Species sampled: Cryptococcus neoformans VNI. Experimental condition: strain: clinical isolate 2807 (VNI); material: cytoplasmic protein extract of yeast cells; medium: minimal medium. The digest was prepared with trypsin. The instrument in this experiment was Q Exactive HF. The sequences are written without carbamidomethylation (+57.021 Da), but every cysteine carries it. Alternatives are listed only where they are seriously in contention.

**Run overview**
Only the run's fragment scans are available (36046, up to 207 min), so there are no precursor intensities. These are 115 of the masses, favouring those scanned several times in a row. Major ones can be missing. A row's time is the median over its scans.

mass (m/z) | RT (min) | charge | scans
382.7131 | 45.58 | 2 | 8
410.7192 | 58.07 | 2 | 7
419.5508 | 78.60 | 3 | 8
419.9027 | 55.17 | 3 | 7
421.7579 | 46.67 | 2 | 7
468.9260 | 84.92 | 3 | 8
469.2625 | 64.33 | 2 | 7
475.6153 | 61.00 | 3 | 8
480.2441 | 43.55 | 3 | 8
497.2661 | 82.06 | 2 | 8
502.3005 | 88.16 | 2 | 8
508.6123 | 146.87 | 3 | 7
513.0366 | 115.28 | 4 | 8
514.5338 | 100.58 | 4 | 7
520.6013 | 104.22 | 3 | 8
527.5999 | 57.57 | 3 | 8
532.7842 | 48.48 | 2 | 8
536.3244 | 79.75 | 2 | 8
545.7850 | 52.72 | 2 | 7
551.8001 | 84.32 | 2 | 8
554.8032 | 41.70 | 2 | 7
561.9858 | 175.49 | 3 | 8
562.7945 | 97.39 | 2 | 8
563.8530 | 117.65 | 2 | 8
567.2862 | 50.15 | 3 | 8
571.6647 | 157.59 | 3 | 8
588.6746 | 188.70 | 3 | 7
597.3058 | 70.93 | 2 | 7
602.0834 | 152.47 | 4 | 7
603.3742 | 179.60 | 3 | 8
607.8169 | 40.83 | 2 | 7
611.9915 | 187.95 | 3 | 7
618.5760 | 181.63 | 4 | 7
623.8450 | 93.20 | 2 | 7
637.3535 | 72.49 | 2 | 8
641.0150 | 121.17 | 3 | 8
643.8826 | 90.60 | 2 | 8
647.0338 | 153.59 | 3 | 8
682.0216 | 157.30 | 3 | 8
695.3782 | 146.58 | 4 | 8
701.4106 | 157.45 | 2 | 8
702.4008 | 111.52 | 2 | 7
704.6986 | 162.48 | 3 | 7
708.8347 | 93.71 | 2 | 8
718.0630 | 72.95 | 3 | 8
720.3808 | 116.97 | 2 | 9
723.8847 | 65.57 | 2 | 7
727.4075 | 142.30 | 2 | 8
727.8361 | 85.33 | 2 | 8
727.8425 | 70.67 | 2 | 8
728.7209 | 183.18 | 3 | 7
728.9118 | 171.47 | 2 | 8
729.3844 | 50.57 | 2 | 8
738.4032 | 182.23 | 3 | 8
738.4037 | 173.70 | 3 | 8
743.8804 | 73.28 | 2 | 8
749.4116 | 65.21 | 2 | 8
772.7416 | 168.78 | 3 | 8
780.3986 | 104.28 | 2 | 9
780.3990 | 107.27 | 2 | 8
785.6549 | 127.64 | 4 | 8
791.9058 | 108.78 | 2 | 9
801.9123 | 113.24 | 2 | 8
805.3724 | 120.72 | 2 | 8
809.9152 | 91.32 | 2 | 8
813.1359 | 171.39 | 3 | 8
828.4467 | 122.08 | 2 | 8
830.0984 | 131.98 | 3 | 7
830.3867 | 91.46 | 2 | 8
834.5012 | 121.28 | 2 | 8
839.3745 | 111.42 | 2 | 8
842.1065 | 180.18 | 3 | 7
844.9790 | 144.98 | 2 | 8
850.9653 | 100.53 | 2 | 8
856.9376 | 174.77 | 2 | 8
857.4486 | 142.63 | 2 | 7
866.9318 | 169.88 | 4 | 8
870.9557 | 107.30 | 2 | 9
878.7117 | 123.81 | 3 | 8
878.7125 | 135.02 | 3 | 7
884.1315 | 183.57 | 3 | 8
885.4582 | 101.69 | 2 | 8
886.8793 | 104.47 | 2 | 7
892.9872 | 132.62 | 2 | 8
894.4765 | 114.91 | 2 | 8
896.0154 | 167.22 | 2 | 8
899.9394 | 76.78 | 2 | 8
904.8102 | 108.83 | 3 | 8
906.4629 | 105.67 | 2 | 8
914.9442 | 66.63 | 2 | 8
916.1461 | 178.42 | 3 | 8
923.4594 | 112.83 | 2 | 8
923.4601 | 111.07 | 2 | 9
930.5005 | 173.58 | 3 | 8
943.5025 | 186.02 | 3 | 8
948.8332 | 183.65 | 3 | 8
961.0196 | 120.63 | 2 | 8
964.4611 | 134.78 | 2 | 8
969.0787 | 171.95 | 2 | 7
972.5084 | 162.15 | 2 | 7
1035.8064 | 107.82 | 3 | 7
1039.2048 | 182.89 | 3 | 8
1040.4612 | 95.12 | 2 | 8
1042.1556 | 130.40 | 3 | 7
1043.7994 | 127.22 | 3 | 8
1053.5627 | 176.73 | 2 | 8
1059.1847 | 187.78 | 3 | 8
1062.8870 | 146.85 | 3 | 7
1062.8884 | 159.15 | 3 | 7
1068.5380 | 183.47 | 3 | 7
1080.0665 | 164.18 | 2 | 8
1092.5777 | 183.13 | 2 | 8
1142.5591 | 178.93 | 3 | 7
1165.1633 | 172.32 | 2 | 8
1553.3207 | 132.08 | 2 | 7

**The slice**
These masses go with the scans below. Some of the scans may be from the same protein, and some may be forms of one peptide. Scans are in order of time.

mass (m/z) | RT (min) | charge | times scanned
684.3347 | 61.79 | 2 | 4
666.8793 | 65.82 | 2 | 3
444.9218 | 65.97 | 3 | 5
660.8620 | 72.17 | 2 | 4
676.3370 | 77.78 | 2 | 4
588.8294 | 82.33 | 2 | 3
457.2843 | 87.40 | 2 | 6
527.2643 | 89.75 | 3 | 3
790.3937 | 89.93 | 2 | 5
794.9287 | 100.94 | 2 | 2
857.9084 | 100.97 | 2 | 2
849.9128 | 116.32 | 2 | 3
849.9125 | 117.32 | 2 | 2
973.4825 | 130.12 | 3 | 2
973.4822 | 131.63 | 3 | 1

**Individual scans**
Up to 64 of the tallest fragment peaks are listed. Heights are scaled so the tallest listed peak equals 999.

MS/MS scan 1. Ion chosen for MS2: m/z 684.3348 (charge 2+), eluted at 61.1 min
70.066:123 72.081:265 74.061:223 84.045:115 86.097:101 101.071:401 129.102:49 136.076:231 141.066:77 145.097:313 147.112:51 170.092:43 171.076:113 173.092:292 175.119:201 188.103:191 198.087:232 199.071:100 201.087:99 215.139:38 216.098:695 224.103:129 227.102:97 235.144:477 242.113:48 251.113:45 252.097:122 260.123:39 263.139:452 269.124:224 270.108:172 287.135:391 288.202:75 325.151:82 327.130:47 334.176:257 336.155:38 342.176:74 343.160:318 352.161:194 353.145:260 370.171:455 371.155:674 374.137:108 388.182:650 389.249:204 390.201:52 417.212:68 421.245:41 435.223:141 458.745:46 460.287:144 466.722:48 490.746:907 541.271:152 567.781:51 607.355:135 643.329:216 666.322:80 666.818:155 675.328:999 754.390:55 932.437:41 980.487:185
Annotated peaks:
175.119 y1
288.202 y2
389.249 y3
460.287 y4
607.355 y5
754.390 y6
980.487 y8
490.746 y8++
541.271 y9++
216.098 b2
287.135 b3
388.182 b4
458.745 y8-CH4SO++
567.781 y10-H2O++
198.087 b2-H2O
199.071 b2-NH3
269.124 b3-H2O
270.108 b3-NH3
370.171 b4-H2O
371.155 b4-NH3
101.071 a1
188.103 a2
675.328 prec-H2O++
145.097 int. AT-CO
173.092 int. AT
215.139 int. TL
227.102 int. PE
242.113 int. SAT-H2O
260.123 int. SAT
374.137 int. PEM[Oxidation]
70.066 Imm-P
74.061 Imm-T
84.045 Imm-E-H2O
86.097 Imm-L/I
Sequences that fit: {"QSATPEM[Oxidation]FATLR": "confident"}
Source protein: Phosphomannomutase (CNAG_05351, J9VWB9)

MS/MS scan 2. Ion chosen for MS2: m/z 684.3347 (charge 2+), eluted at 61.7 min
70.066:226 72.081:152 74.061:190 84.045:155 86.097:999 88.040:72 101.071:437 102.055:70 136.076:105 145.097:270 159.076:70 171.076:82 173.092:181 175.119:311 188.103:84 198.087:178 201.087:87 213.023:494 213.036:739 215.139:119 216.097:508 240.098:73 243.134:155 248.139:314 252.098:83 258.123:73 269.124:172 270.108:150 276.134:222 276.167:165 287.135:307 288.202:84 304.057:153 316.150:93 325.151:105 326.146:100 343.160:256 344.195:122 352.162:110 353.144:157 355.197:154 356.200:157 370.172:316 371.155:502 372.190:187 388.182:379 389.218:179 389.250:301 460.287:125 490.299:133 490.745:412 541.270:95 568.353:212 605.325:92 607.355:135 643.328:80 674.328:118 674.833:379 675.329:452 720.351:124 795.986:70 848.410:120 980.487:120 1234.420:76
The same precursor as scan 1. Shared peaks include scan 1's y1, y2, y3, y4, y5, y8, y8++ and y9++.
Annotated peaks:
175.119 y1
288.202 y2
389.250 y3
460.287 y4
607.355 y5
980.487 y8
490.745 y8++
541.270 y9++
216.097 b2
287.135 b3
388.182 b4
198.087 b2-H2O
269.124 b3-H2O
270.108 b3-NH3
370.172 b4-H2O
371.155 b4-NH3
101.071 a1
188.103 a2
675.329 prec-H2O++
145.097 int. AT-CO
159.076 int. SA
173.092 int. AT
215.139 int. TL
70.066 Imm-P
74.061 Imm-T
84.045 Imm-E-H2O
86.097 Imm-L/I
102.055 Imm-E
Sequences that fit: {"QSATPEM[Oxidation]FATLR": "confident"}
Source protein: Phosphomannomutase (CNAG_05351, J9VWB9)

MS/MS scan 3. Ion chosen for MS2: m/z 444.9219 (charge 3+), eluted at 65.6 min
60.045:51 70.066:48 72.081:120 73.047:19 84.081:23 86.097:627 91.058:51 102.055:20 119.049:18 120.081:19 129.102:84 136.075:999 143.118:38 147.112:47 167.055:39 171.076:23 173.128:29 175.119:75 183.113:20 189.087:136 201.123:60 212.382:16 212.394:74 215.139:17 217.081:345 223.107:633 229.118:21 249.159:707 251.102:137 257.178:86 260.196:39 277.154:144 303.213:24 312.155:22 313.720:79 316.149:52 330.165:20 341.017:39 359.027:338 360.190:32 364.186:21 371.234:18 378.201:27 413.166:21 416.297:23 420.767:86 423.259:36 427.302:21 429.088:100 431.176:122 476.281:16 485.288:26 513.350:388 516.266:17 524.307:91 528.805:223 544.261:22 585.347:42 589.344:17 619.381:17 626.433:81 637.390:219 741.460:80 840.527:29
Annotated peaks:
175.119 y1
303.213 y2
416.297 y3
513.350 y4
257.178 y4++
626.433 y5
313.720 y5++
741.460 y6
371.234 y6++
840.527 y7
420.767 y7++
485.288 y8++
528.805 y9++
585.347 y10++
277.154 b2
364.186 b3
476.281 y8-H2O++
249.159 a2
173.128 int. LS-CO
183.113 int. LS-H2O
189.087 int. SE-CO
201.123 int. LS
217.081 int. SE
229.118 int. EV
312.155 int. LSE-H2O
316.149 int. SEV
330.165 int. LSE
431.176 int. SEVD
60.045 Imm-S
70.066 Imm-P
72.081 Imm-V
84.081 Imm-K-NH3
86.097 Imm-L/I
102.055 Imm-E
136.075 Imm-Y
Sequences that fit: {"YLSEVDIPIKR": "confident"}
Source protein: Phosphomannomutase (CNAG_05351, J9VWB9)

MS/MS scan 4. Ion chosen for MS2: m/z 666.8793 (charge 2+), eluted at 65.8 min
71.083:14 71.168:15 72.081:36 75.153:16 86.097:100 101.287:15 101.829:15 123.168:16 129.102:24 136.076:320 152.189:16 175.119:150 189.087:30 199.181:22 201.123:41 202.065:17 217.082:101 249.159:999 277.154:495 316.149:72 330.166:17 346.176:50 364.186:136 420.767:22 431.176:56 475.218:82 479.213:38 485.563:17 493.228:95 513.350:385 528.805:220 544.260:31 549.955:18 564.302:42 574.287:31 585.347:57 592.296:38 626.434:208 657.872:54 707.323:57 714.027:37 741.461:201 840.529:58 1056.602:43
Same neutral mass as scan 3, at another charge and at about the same time. The peaks in common include scan 3's y1, y4, y5, y6, y7, y7++, y9++ and y10++.
Annotated peaks:
175.119 y1
513.350 y4
626.434 y5
741.461 y6
840.529 y7
420.767 y7++
1056.602 y9
528.805 y9++
585.347 y10++
277.154 b2
364.186 b3
493.228 b4
592.296 b5
707.323 b6
346.176 b3-H2O
475.218 b4-H2O
574.287 b5-H2O
249.159 a2
564.302 a5
657.872 prec-H2O++
189.087 int. SE-CO
201.123 int. LS
217.082 int. SE
316.149 int. SEV
330.166 int. LSE
431.176 int. SEVD
72.081 Imm-V
86.097 Imm-L/I
136.076 Imm-Y
Sequences that fit: {"YLSEVDIPIKR": "confident"}
Source protein: Phosphomannomutase (CNAG_05351, J9VWB9)

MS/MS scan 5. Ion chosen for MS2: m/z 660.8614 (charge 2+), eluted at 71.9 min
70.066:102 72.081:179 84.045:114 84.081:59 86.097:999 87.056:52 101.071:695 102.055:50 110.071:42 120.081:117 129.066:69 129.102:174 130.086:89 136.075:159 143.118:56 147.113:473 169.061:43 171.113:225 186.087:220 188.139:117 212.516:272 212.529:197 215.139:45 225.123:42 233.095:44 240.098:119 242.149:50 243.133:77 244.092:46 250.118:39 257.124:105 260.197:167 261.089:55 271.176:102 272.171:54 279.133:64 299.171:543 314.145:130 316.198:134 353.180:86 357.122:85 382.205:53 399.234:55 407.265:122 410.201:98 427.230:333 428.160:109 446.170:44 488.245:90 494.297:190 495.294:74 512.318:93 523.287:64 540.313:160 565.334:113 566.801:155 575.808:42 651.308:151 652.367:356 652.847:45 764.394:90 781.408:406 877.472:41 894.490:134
Annotated peaks:
147.113 y1
260.197 y2
407.265 y3
494.297 y4
565.334 y5
652.367 y6
781.408 y7
894.490 y8
575.808 y10++
171.113 b2
299.171 b3
427.230 b4
540.313 b5
129.102 y1-H2O
130.086 y1-NH3
382.205 y7-H2O++
877.472 y8-NH3
566.801 y10-H2O++
410.201 b4-NH3
523.287 b5-NH3
143.118 a2
271.176 a3
399.234 a4
512.318 a5
186.087 int. GQ
215.139 int. LE-CO
225.123 int. LE-H2O
242.149 int. QL
243.133 int. LE
257.124 int. QQ
314.145 int. GQQ
84.045 Imm-E-H2O
84.081 Imm-K-NH3
86.097 Imm-L/I
101.071 Imm-Q
102.055 Imm-E
120.081 Imm-F
Sequences that fit: {"LGQQLESASFIK": "confident"}
Source protein: Phosphomannomutase (CNAG_05351, J9VWB9)
Probably co-isolated: EMNALLYSEPR (2+, m/z 661.82): b2 261.089, y2 272.171, b4 446.170, y4 488.245, y5 651.308, y6 764.394

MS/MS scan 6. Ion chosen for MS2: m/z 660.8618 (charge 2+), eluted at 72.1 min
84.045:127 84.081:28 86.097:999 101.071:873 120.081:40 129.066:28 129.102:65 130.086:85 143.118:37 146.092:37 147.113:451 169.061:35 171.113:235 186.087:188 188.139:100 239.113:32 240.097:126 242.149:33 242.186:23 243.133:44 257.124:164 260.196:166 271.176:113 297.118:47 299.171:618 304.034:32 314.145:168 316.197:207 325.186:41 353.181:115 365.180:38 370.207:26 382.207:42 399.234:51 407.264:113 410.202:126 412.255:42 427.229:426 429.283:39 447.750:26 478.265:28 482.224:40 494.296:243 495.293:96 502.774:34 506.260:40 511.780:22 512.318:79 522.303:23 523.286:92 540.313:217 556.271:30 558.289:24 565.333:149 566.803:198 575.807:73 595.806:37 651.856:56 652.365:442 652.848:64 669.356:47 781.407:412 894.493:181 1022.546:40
The same precursor as scan 5 and at about the same time. Shared peaks include scan 5's y2, y3, y4, y5, y6, y7, y8 and y10++.
Annotated peaks:
147.113 y1
260.196 y2
407.264 y3
494.296 y4
565.333 y5
652.365 y6
781.407 y7
894.493 y8
447.750 y8++
1022.546 y9
511.780 y9++
575.807 y10++
171.113 b2
299.171 b3
427.229 b4
540.313 b5
669.356 b6
129.102 y1-H2O
130.086 y1-NH3
242.186 y2-H2O
502.774 y9-H2O++
566.803 y10-H2O++
595.806 y11-NH3++
410.202 b4-NH3
522.303 b5-H2O
523.286 b5-NH3
143.118 a2
271.176 a3
399.234 a4
512.318 a5
651.856 prec-H2O++
186.087 int. GQ
242.149 int. QL
243.133 int. LE
257.124 int. QQ
314.145 int. GQQ
370.207 int. QQL
84.045 Imm-E-H2O
84.081 Imm-K-NH3
86.097 Imm-L/I
101.071 Imm-Q
120.081 Imm-F
Sequences that fit: {"LGQQLESASFIK": "confident"}
Source protein: Phosphomannomutase (CNAG_05351, J9VWB9)

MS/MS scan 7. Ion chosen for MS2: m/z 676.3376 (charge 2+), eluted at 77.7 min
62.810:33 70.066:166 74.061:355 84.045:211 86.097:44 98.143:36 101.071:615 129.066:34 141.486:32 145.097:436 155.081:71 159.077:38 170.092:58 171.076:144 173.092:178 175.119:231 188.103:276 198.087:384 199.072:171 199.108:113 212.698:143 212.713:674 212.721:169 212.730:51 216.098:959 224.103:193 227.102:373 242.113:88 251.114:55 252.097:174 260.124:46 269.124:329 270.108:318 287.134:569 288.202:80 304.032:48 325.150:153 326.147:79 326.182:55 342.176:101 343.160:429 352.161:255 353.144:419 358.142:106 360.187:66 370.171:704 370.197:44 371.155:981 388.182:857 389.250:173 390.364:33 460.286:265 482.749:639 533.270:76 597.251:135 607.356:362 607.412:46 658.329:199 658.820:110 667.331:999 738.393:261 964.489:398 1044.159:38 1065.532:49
Compared with scan 2, this peptide measures about 15.99 Da lighter. Recurring here: that scan's b2, b3, b4, y1, y2, y3, y4 and y5. Moved by the same mass, divided by the ion's charge: that scan's y8 to 964.489, y8++ to 482.749, y9++ to 533.270.
Annotated peaks:
175.119 y1
288.202 y2
389.250 y3
460.286 y4
607.356 y5
738.393 y6
964.489 y8
482.749 y8++
1065.532 y9
533.270 y9++
216.098 b2
287.134 b3
388.182 b4
198.087 b2-H2O
199.072 b2-NH3
269.124 b3-H2O
270.108 b3-NH3
370.171 b4-H2O
371.155 b4-NH3
597.251 b6-NH3
101.071 a1
188.103 a2
360.187 a4
667.331 prec-H2O++
145.097 int. AT-CO
155.081 int. AT-H2O
159.077 int. SA
173.092 int. AT
199.108 int. TP
227.102 int. PE
242.113 int. SAT-H2O
260.124 int. SAT
358.142 int. PEM
70.066 Imm-P
74.061 Imm-T
84.045 Imm-E-H2O
86.097 Imm-L/I
Sequences that fit: {"QSATPEMFATLR": "confident"}
Source protein: Phosphomannomutase (CNAG_05351, J9VWB9)

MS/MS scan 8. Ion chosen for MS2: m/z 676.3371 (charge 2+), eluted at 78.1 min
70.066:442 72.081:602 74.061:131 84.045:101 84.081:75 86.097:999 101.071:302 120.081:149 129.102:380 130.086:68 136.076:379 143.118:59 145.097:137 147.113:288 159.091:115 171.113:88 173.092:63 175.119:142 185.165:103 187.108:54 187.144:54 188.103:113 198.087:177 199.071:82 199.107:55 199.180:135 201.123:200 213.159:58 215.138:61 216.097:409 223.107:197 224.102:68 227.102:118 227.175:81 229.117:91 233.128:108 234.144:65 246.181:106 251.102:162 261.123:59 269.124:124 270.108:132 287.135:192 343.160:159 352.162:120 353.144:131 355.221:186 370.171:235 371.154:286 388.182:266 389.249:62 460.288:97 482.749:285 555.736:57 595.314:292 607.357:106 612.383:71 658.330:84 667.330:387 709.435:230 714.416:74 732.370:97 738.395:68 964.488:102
Same precursor as scan 7 and at about the same time. Shared peaks include scan 7's b4, y1, y3, y4, y5, y6, y8 and y8++.
Annotated peaks:
175.119 y1
389.249 y3
460.288 y4
607.357 y5
738.395 y6
964.488 y8
482.749 y8++
216.097 b2
287.135 b3
388.182 b4
198.087 b2-H2O
199.071 b2-NH3
269.124 b3-H2O
270.108 b3-NH3
370.171 b4-H2O
371.154 b4-NH3
101.071 a1
188.103 a2
667.330 prec-H2O++
145.097 int. AT-CO
171.113 int. TP-CO
173.092 int. AT
187.144 int. TL-CO
199.107 int. TP
215.138 int. TL
227.102 int. PE
70.066 Imm-P
74.061 Imm-T
84.045 Imm-E-H2O
86.097 Imm-L/I
120.081 Imm-F
Sequences that fit: {"QSATPEMFATLR": "confident"}
Source protein: Phosphomannomutase (CNAG_05351, J9VWB9)

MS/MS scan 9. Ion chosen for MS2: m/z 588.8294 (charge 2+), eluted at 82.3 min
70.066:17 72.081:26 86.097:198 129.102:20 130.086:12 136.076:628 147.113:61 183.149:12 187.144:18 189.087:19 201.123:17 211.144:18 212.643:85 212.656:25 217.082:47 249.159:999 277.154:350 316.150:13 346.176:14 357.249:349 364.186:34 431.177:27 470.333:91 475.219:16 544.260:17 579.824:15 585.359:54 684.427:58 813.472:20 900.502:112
Relative to scan 3, this peptide measures about 156.10 Da lighter. Recurring here: scan 3's b2 and b3. Shifted by that mass: scan 3's y2 to 147.113 (y1 here), y4 to 357.249 (y3 here), y5 to 470.333 (y4 here), y6 to 585.359 (y5 here), y7 to 684.427 (y6 here).
Annotated peaks:
147.113 y1
357.249 y3
470.333 y4
585.359 y5
684.427 y6
813.472 y7
900.502 y8
277.154 b2
364.186 b3
129.102 y1-H2O
130.086 y1-NH3
346.176 b3-H2O
475.219 b4-H2O
249.159 a2
579.824 prec-H2O++
183.149 int. IP-CO
189.087 int. SE-CO
201.123 int. LS
211.144 int. IP
217.082 int. SE
316.150 int. SEV
431.177 int. SEVD
70.066 Imm-P
72.081 Imm-V
86.097 Imm-L/I
136.076 Imm-Y
Sequences that fit: {"YLSEVDIPIK": "confident"}
Source protein: Phosphomannomutase (CNAG_05351, J9VWB9)

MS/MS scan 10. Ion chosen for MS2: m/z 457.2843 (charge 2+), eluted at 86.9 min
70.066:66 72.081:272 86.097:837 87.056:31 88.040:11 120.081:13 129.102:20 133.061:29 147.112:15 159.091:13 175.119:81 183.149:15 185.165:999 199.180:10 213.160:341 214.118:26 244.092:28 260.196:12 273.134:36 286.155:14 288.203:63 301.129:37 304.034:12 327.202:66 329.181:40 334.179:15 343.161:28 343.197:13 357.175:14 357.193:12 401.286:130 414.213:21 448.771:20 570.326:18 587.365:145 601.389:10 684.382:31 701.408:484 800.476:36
Annotated peaks:
175.119 y1
288.203 y2
401.286 y3
587.365 y4
701.408 y5
800.476 y6
213.160 b2
327.202 b3
684.382 y5-NH3
185.165 a2
448.771 prec-NH3++
214.118 int. VN
273.134 int. NW-CO
301.129 int. NW
414.213 int. NWI
72.081 Imm-V
86.097 Imm-L/I
87.056 Imm-N
159.091 Imm-W
Sequences that fit: {"LVNWILR": "confident"}
Source protein: Phosphomannomutase (CNAG_05351, J9VWB9)

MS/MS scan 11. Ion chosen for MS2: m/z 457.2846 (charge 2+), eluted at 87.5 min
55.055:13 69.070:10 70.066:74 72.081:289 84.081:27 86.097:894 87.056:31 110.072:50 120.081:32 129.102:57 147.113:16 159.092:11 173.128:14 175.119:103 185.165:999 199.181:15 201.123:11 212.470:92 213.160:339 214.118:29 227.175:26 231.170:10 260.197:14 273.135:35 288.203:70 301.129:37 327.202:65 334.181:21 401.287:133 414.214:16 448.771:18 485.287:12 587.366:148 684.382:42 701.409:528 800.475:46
The same precursor as scan 10. Recurring here: scan 10's b2, b3, y1, y2, y3, y4, y5 and y6.
Annotated peaks:
175.119 y1
288.203 y2
401.287 y3
587.366 y4
701.409 y5
800.475 y6
213.160 b2
327.202 b3
684.382 y5-NH3
185.165 a2
448.771 prec-NH3++
199.181 int. IL-CO
214.118 int. VN
227.175 int. IL
273.135 int. NW-CO
301.129 int. NW
414.214 int. NWI
72.081 Imm-V
86.097 Imm-L/I
87.056 Imm-N
159.092 Imm-W
Sequences that fit: {"LVNWILR": "confident"}
Source protein: Phosphomannomutase (CNAG_05351, J9VWB9)

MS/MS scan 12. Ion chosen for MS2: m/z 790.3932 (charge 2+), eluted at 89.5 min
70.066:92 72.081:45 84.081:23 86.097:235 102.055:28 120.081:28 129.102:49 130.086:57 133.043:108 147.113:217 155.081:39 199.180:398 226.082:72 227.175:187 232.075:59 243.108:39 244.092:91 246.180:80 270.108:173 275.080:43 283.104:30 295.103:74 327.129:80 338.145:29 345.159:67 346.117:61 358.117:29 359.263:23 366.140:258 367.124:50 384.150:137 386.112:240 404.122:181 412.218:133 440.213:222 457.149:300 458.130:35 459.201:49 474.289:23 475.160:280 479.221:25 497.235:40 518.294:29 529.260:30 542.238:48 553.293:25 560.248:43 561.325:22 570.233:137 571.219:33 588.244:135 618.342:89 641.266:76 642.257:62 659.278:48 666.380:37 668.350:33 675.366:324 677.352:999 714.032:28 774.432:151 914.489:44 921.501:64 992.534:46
Annotated peaks:
147.113 y1
246.180 y2
359.263 y3
474.289 y4
561.325 y5
618.342 y6
675.366 y7
774.432 y8
921.501 y9
992.534 y10
244.092 b2
404.122 b3
475.160 b4
588.244 b5
659.278 b6
129.102 y1-H2O
130.086 y1-NH3
226.082 b2-H2O
386.112 b3-H2O
457.149 b4-H2O
458.130 b4-NH3
570.233 b5-H2O
571.219 b5-NH3
641.266 b6-H2O
642.257 b6-NH3
102.055 a1
560.248 a5
232.075 int. CA
275.080 int. NC
345.159 int. CAI
346.117 int. NCA
459.201 int. NCAI
72.081 Imm-V
84.081 Imm-K-NH3
86.097 Imm-L/I
120.081 Imm-F
133.043 Imm-C(cam)
Sequences that fit: {"ENCAIAFVGGSDLVK": "confident"}
Source protein: Phosphomannomutase (CNAG_05351, J9VWB9)

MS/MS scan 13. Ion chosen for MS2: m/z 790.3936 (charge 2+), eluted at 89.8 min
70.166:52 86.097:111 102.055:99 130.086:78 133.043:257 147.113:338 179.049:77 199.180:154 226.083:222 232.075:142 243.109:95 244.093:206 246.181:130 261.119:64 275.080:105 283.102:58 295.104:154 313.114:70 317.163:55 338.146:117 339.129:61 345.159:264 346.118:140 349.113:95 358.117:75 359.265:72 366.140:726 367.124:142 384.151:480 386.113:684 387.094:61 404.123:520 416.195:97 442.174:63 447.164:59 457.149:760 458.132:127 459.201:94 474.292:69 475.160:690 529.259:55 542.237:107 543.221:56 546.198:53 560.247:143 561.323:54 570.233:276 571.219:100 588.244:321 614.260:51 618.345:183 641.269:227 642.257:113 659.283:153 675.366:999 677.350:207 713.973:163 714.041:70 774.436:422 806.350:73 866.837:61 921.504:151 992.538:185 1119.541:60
Same precursor as scan 12 and at about the same time. Recurring here: scan 12's y3, y4, y5, y6, y7, y8, y9 and y10.
Annotated peaks:
147.113 y1
246.181 y2
359.265 y3
474.292 y4
561.323 y5
618.345 y6
675.366 y7
774.436 y8
921.504 y9
992.538 y10
244.093 b2
404.123 b3
475.160 b4
588.244 b5
659.283 b6
806.350 b7
130.086 y1-NH3
226.083 b2-H2O
386.113 b3-H2O
387.094 b3-NH3
457.149 b4-H2O
458.132 b4-NH3
570.233 b5-H2O
571.219 b5-NH3
641.269 b6-H2O
642.257 b6-NH3
102.055 a1
447.164 a4
560.247 a5
232.075 int. CA
275.080 int. NC
345.159 int. CAI
346.118 int. NCA
416.195 int. CAIA
459.201 int. NCAI
86.097 Imm-L/I
133.043 Imm-C(cam)
Sequences that fit: {"ENCAIAFVGGSDLVK": "confident"}
Source protein: Phosphomannomutase (CNAG_05351, J9VWB9)

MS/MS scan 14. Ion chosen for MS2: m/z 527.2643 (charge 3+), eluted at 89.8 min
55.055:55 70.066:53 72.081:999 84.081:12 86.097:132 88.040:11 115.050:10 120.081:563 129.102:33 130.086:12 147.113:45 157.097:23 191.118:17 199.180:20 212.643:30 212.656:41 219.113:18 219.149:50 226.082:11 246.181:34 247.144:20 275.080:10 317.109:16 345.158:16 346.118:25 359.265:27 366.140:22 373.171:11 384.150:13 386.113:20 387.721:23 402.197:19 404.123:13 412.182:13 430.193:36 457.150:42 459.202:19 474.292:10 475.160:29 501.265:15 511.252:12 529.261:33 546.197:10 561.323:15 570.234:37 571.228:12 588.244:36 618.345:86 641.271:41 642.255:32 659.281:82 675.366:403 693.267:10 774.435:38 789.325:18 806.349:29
Same neutral mass as scan 12, at another charge and at about the same time. Recurring here: scan 12's y1, y2, y3, y4, y5, y6, y7 and y8.
Annotated peaks:
147.113 y1
246.181 y2
359.265 y3
474.292 y4
561.323 y5
618.345 y6
675.366 y7
774.435 y8
387.721 y8++
404.123 b3
475.160 b4
588.244 b5
659.281 b6
806.349 b7
129.102 y1-H2O
130.086 y1-NH3
226.082 b2-H2O
386.113 b3-H2O
457.150 b4-H2O
570.234 b5-H2O
641.271 b6-H2O
642.255 b6-NH3
789.325 b7-NH3
115.050 int. GG
157.097 int. VG
191.118 int. AF-CO
219.113 int. AF
219.149 int. FV-CO
247.144 int. FV
275.080 int. NC
317.109 int. GGSD
345.158 int. CAI
346.118 int. NCA
373.171 int. GSDL
459.202 int. NCAI
72.081 Imm-V
84.081 Imm-K-NH3
86.097 Imm-L/I
88.040 Imm-D
120.081 Imm-F
Sequences that fit: {"ENCAIAFVGGSDLVK": "confident"}
Source protein: Phosphomannomutase (CNAG_05351, J9VWB9)

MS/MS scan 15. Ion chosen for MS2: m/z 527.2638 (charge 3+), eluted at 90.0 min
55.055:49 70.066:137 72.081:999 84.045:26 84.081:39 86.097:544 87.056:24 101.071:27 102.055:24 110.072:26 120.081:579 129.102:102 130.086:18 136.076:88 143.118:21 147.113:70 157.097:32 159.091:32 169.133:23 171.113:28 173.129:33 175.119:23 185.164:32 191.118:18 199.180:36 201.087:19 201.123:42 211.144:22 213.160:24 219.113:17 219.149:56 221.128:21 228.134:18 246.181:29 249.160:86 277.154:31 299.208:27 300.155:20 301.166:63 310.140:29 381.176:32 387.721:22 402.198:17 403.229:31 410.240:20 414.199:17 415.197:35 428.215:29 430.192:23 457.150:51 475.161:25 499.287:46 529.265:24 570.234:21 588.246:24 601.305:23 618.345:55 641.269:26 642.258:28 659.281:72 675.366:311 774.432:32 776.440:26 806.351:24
The same precursor as scan 14 and at about the same time. The peaks in common include that scan's b6, b7, y1, y2, y6, y7, y8 and y8++.
Annotated peaks:
147.113 y1
246.181 y2
618.345 y6
675.366 y7
774.432 y8
387.721 y8++
475.161 b4
588.246 b5
659.281 b6
806.351 b7
129.102 y1-H2O
130.086 y1-NH3
301.166 y6-NH3++
457.150 b4-H2O
570.234 b5-H2O
641.269 b6-H2O
642.258 b6-NH3
102.055 a1
157.097 int. VG
185.164 int. LV-CO
191.118 int. AF-CO
213.160 int. LV
219.113 int. AF
72.081 Imm-V
84.045 Imm-E-H2O
84.081 Imm-K-NH3
86.097 Imm-L/I
87.056 Imm-N
120.081 Imm-F
Sequences that fit: {"ENCAIAFVGGSDLVK": "confident"}
Source protein: Phosphomannomutase (CNAG_05351, J9VWB9)

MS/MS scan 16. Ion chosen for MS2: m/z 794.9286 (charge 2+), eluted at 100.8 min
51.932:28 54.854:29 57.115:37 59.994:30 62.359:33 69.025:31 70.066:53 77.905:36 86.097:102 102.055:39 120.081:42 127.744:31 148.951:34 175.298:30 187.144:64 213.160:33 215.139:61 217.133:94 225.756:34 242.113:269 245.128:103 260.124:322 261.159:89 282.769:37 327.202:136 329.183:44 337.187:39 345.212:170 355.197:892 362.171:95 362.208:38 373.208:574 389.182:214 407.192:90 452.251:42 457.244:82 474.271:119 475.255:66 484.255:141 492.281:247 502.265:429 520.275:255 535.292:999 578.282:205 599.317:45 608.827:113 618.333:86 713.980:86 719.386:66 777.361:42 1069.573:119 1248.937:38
Annotated peaks:
618.333 y5
719.386 y6
1069.573 y10
535.292 y10++
608.827 y11++
260.124 b3
373.208 b4
520.275 b5
242.113 b3-H2O
355.197 b4-H2O
502.265 b5-H2O
599.317 b6-H2O
345.212 a4
492.281 a5
187.144 int. TI-CO
215.139 int. TI
217.133 int. FP-CO
245.128 int. FP
261.159 int. IF
362.208 int. TIF
452.251 int. PPGVT
70.066 Imm-P
86.097 Imm-L/I
120.081 Imm-F
Sequences that fit: {"SATIFPPGVTPFAQR": "leaning"}
Source protein: Phosphomannomutase (CNAG_05351, J9VWB9), if the peptide is right

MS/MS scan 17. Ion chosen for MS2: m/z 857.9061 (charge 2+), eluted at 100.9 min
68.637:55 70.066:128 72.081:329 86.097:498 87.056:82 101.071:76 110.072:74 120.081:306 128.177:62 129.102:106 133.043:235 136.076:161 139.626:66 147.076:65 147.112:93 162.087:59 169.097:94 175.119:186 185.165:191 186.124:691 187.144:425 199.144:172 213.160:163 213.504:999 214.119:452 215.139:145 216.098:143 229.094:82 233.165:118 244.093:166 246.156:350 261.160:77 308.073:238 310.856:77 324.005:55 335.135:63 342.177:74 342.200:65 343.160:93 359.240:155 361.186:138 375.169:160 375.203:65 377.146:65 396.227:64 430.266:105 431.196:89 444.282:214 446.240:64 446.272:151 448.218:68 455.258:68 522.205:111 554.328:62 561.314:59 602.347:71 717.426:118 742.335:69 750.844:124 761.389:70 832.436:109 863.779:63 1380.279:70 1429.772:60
Annotated peaks:
175.119 y1
246.156 y2
359.240 y3
446.272 y4
717.426 y7
750.844 y13++
215.139 b2
375.169 b3
522.205 b4
742.335 y13-NH3++
187.144 a2
72.081 Imm-V
86.097 Imm-L/I
120.081 Imm-F
133.043 Imm-C(cam)
Sequences that fit: {"TICM[Oxidation]FDVDGTLSLAR": "fairly confident"}
Source protein: Phosphomannomutase (CNAG_05351, J9VWB9)

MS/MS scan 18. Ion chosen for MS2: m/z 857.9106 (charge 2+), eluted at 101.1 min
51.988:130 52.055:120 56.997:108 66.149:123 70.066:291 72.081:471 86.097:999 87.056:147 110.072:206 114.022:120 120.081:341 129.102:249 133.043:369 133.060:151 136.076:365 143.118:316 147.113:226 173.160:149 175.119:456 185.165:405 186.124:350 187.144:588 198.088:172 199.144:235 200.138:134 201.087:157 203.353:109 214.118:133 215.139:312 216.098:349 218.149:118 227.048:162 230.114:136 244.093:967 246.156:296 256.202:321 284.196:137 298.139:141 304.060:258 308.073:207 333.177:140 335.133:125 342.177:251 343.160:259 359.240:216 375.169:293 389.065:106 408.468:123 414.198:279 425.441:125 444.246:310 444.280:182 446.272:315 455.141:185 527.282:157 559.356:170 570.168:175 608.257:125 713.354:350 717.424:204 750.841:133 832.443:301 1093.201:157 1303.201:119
Same precursor as scan 17 and at about the same time. The peaks in common include that scan's b2, b3, y1, y2, y3, y4, y7 and y13++.
Annotated peaks:
175.119 y1
246.156 y2
359.240 y3
446.272 y4
559.356 y5
717.424 y7
750.841 y13++
215.139 b2
375.169 b3
187.144 a2
455.141 int. CM[Oxidation]F
570.168 int. CM[Oxidation]FD
72.081 Imm-V
86.097 Imm-L/I
120.081 Imm-F
133.043 Imm-C(cam)
Sequences that fit: {"TICM[Oxidation]FDVDGTLSLAR": "confident"}
Source protein: Phosphomannomutase (CNAG_05351, J9VWB9)

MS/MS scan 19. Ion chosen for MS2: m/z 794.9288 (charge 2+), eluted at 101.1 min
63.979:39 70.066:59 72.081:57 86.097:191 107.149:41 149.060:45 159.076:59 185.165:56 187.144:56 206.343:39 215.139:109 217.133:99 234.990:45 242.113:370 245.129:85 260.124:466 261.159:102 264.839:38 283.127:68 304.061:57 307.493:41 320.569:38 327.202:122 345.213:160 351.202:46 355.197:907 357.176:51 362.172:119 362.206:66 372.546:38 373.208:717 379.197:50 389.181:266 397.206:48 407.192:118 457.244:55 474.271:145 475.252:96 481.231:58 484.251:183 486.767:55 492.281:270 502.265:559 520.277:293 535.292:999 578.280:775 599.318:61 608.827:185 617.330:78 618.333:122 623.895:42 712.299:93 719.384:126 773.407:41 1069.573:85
Annotated peaks:
618.333 y5
719.384 y6
486.767 y9++
1069.573 y10
535.292 y10++
608.827 y11++
159.076 b2
260.124 b3
373.208 b4
520.277 b5
617.330 b6
242.113 b3-H2O
355.197 b4-H2O
502.265 b5-H2O
599.318 b6-H2O
345.213 a4
492.281 a5
187.144 int. TI-CO
215.139 int. TI
217.133 int. FP-CO
245.129 int. FP
261.159 int. IF
351.202 int. PPGV
362.206 int. TIF
70.066 Imm-P
72.081 Imm-V
86.097 Imm-L/I
Sequences that fit: {"SATIFPPGVTPFAQR": "confident"}
Source protein: Phosphomannomutase (CNAG_05351, J9VWB9)

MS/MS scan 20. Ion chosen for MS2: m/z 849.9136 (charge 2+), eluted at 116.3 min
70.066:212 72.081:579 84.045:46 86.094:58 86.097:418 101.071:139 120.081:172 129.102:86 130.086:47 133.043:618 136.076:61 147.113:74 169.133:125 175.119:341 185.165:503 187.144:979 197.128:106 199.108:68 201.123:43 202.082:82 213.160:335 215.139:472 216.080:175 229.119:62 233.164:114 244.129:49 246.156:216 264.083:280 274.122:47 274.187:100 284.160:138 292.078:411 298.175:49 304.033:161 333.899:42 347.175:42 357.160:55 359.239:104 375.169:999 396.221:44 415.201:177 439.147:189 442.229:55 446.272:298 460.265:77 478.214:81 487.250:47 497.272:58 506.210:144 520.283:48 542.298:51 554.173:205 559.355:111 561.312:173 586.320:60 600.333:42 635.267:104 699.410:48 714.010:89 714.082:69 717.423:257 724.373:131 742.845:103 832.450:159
Against scan 17, this peptide measures about 15.99 Da lighter. The peaks in common include scan 17's b2, b3, y1, y2, y3, y4 and y7. Moved by the same mass, divided by the ion's charge: scan 17's b4 to 506.210, y13++ to 742.845.
Annotated peaks:
175.119 y1
246.156 y2
359.239 y3
446.272 y4
559.355 y5
717.423 y7
832.450 y8
742.845 y13++
215.139 b2
375.169 b3
506.210 b4
699.410 y7-H2O
197.128 b2-H2O
357.160 b3-H2O
635.267 b5-H2O
187.144 a2
347.175 a3
478.214 a4
201.123 int. LS
264.083 int. CM-CO
274.122 int. IC
292.078 int. CM
439.147 int. CMF
554.173 int. CMFD
72.081 Imm-V
86.097 Imm-L/I
120.081 Imm-F
133.043 Imm-C(cam)
Sequences that fit: {"TICMFDVDGTLSLAR": "confident"}
Source protein: Phosphomannomutase (CNAG_05351, J9VWB9)
Probably co-isolated: VLGGSTALNYYTWVR (2+, m/z 850.45): b2 213.160, y2 274.187, y3 460.265, y4 561.312, b7 586.320, y5 724.373

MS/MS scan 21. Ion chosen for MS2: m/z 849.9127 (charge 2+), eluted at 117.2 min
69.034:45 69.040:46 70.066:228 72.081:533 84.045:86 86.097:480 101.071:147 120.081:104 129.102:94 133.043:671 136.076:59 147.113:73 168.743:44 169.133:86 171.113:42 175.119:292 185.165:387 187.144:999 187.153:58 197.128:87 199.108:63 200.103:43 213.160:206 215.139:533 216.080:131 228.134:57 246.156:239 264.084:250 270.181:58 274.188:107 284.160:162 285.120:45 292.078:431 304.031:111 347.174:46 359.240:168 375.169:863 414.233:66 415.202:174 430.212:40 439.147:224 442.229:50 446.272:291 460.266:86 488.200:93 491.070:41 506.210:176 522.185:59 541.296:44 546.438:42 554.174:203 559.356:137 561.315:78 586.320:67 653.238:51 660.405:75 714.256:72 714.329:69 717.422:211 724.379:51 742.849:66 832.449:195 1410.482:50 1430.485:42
The same precursor as scan 20. Recurring here: that scan's y1, y2, y3, y4, y5, y7, y8 and y13++.
Annotated peaks:
175.119 y1
246.156 y2
359.240 y3
446.272 y4
559.356 y5
660.405 y6
717.422 y7
832.449 y8
742.849 y13++
215.139 b2
375.169 b3
506.210 b4
197.128 b2-H2O
488.200 b4-H2O
187.144 a2
347.174 a3
264.084 int. CM-CO
292.078 int. CM
439.147 int. CMF
554.174 int. CMFD
72.081 Imm-V
86.097 Imm-L/I
120.081 Imm-F
133.043 Imm-C(cam)
Sequences that fit: {"TICMFDVDGTLSLAR": "confident"}
Source protein: Phosphomannomutase (CNAG_05351, J9VWB9)

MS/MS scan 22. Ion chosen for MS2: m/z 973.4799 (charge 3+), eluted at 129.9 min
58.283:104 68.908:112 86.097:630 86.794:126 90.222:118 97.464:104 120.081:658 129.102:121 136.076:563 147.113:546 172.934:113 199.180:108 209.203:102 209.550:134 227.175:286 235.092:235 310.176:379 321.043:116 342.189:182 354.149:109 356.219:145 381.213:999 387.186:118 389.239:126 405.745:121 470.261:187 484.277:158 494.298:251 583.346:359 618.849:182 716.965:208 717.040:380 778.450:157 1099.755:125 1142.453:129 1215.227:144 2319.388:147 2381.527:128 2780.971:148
Annotated peaks:
147.113 y1
310.176 y2
381.213 y3
494.298 y4
778.450 y7
227.175 b2
356.219 b3
484.277 b4
583.346 b5
129.102 y1-H2O
199.180 a2
470.261 int. LEQV
86.097 Imm-L/I
120.081 Imm-F
136.076 Imm-Y
Sequences that fit: {"ILEQVGGDQGLSNFDYGFAENGLIAYK": "fairly confident"}
Source protein: Phosphomannomutase (CNAG_05351, J9VWB9)

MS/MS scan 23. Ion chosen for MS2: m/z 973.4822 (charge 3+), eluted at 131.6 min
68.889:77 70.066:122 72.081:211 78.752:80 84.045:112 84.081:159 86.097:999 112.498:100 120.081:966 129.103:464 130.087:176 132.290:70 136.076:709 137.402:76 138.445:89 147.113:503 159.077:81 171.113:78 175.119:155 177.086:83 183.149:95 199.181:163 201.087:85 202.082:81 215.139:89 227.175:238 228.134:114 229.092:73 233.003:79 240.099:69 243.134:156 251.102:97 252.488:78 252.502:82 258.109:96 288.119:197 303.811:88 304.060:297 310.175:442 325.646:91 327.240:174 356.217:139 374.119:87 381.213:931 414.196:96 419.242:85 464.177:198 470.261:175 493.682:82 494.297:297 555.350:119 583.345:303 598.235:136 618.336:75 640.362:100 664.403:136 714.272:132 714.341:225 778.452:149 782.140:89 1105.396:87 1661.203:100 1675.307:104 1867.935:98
The same precursor as scan 22, but 2 min later. The peaks in common include scan 22's b2, b3, b5, y1, y2, y3, y4 and y7.
Annotated peaks:
147.113 y1
310.175 y2
381.213 y3
494.297 y4
664.403 y6
778.452 y7
227.175 b2
356.217 b3
583.345 b5
640.362 b6
129.103 y1-H2O
130.087 y1-NH3
199.181 a2
555.350 a5
171.113 int. GL
201.087 int. AE
202.082 int. SN
215.139 int. LE-CO
228.134 int. QV
240.099 int. EQ-H2O
243.134 int. LE
258.109 int. EQ
414.196 int. EQVG
464.177 int. SNFD
470.261 int. LEQV
72.081 Imm-V
84.045 Imm-E-H2O
84.081 Imm-K-NH3
86.097 Imm-L/I
120.081 Imm-F
136.076 Imm-Y
Sequences that fit: {"ILEQVGGDQGLSNFDYGFAENGLIAYK": "fairly confident"}
Source protein: Phosphomannomutase (CNAG_05351, J9VWB9)

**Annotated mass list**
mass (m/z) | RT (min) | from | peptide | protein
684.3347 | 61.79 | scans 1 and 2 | QSATPEM[Oxidation]FATLR | Phosphomannomutase (J9VWB9)
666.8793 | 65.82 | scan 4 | YLSEVDIPIKR | Phosphomannomutase (J9VWB9)
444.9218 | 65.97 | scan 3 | YLSEVDIPIKR | Phosphomannomutase (J9VWB9)
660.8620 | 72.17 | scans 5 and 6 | LGQQLESASFIK | Phosphomannomutase (J9VWB9)
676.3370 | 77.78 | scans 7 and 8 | QSATPEMFATLR | Phosphomannomutase (J9VWB9)
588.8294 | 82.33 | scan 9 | YLSEVDIPIK | Phosphomannomutase (J9VWB9)
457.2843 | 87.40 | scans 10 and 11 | LVNWILR | Phosphomannomutase (J9VWB9)
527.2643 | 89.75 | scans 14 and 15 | ENCAIAFVGGSDLVK | Phosphomannomutase (J9VWB9)
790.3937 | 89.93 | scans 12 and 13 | ENCAIAFVGGSDLVK | Phosphomannomutase (J9VWB9)
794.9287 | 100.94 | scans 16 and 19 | SATIFPPGVTPFAQR | Phosphomannomutase (J9VWB9)
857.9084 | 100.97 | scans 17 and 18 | TICM[Oxidation]FDVDGTLSLAR | Phosphomannomutase (J9VWB9)
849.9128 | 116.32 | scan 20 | TICMFDVDGTLSLAR | Phosphomannomutase (J9VWB9)
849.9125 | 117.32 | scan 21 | TICMFDVDGTLSLAR | Phosphomannomutase (J9VWB9)
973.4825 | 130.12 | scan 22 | ILEQVGGDQGLSNFDYGFAENGLIAYK | Phosphomannomutase (J9VWB9)
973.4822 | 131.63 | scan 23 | ILEQVGGDQGLSNFDYGFAENGLIAYK | Phosphomannomutase (J9VWB9)

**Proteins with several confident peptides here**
- Scans 1, 2, 3, 4, 5, 6, 7, 8, 9, 10, 11, 12, 13, 14, 15, 17, 18, 19, 20, 21, 22 and 23: 9 peptides of Phosphomannomutase (CNAG_05351, J9VWB9). These scans cover residues 8-22, 27-53, 57-110 and 120-137 of its 271 residues. Scan 16 may belong here too.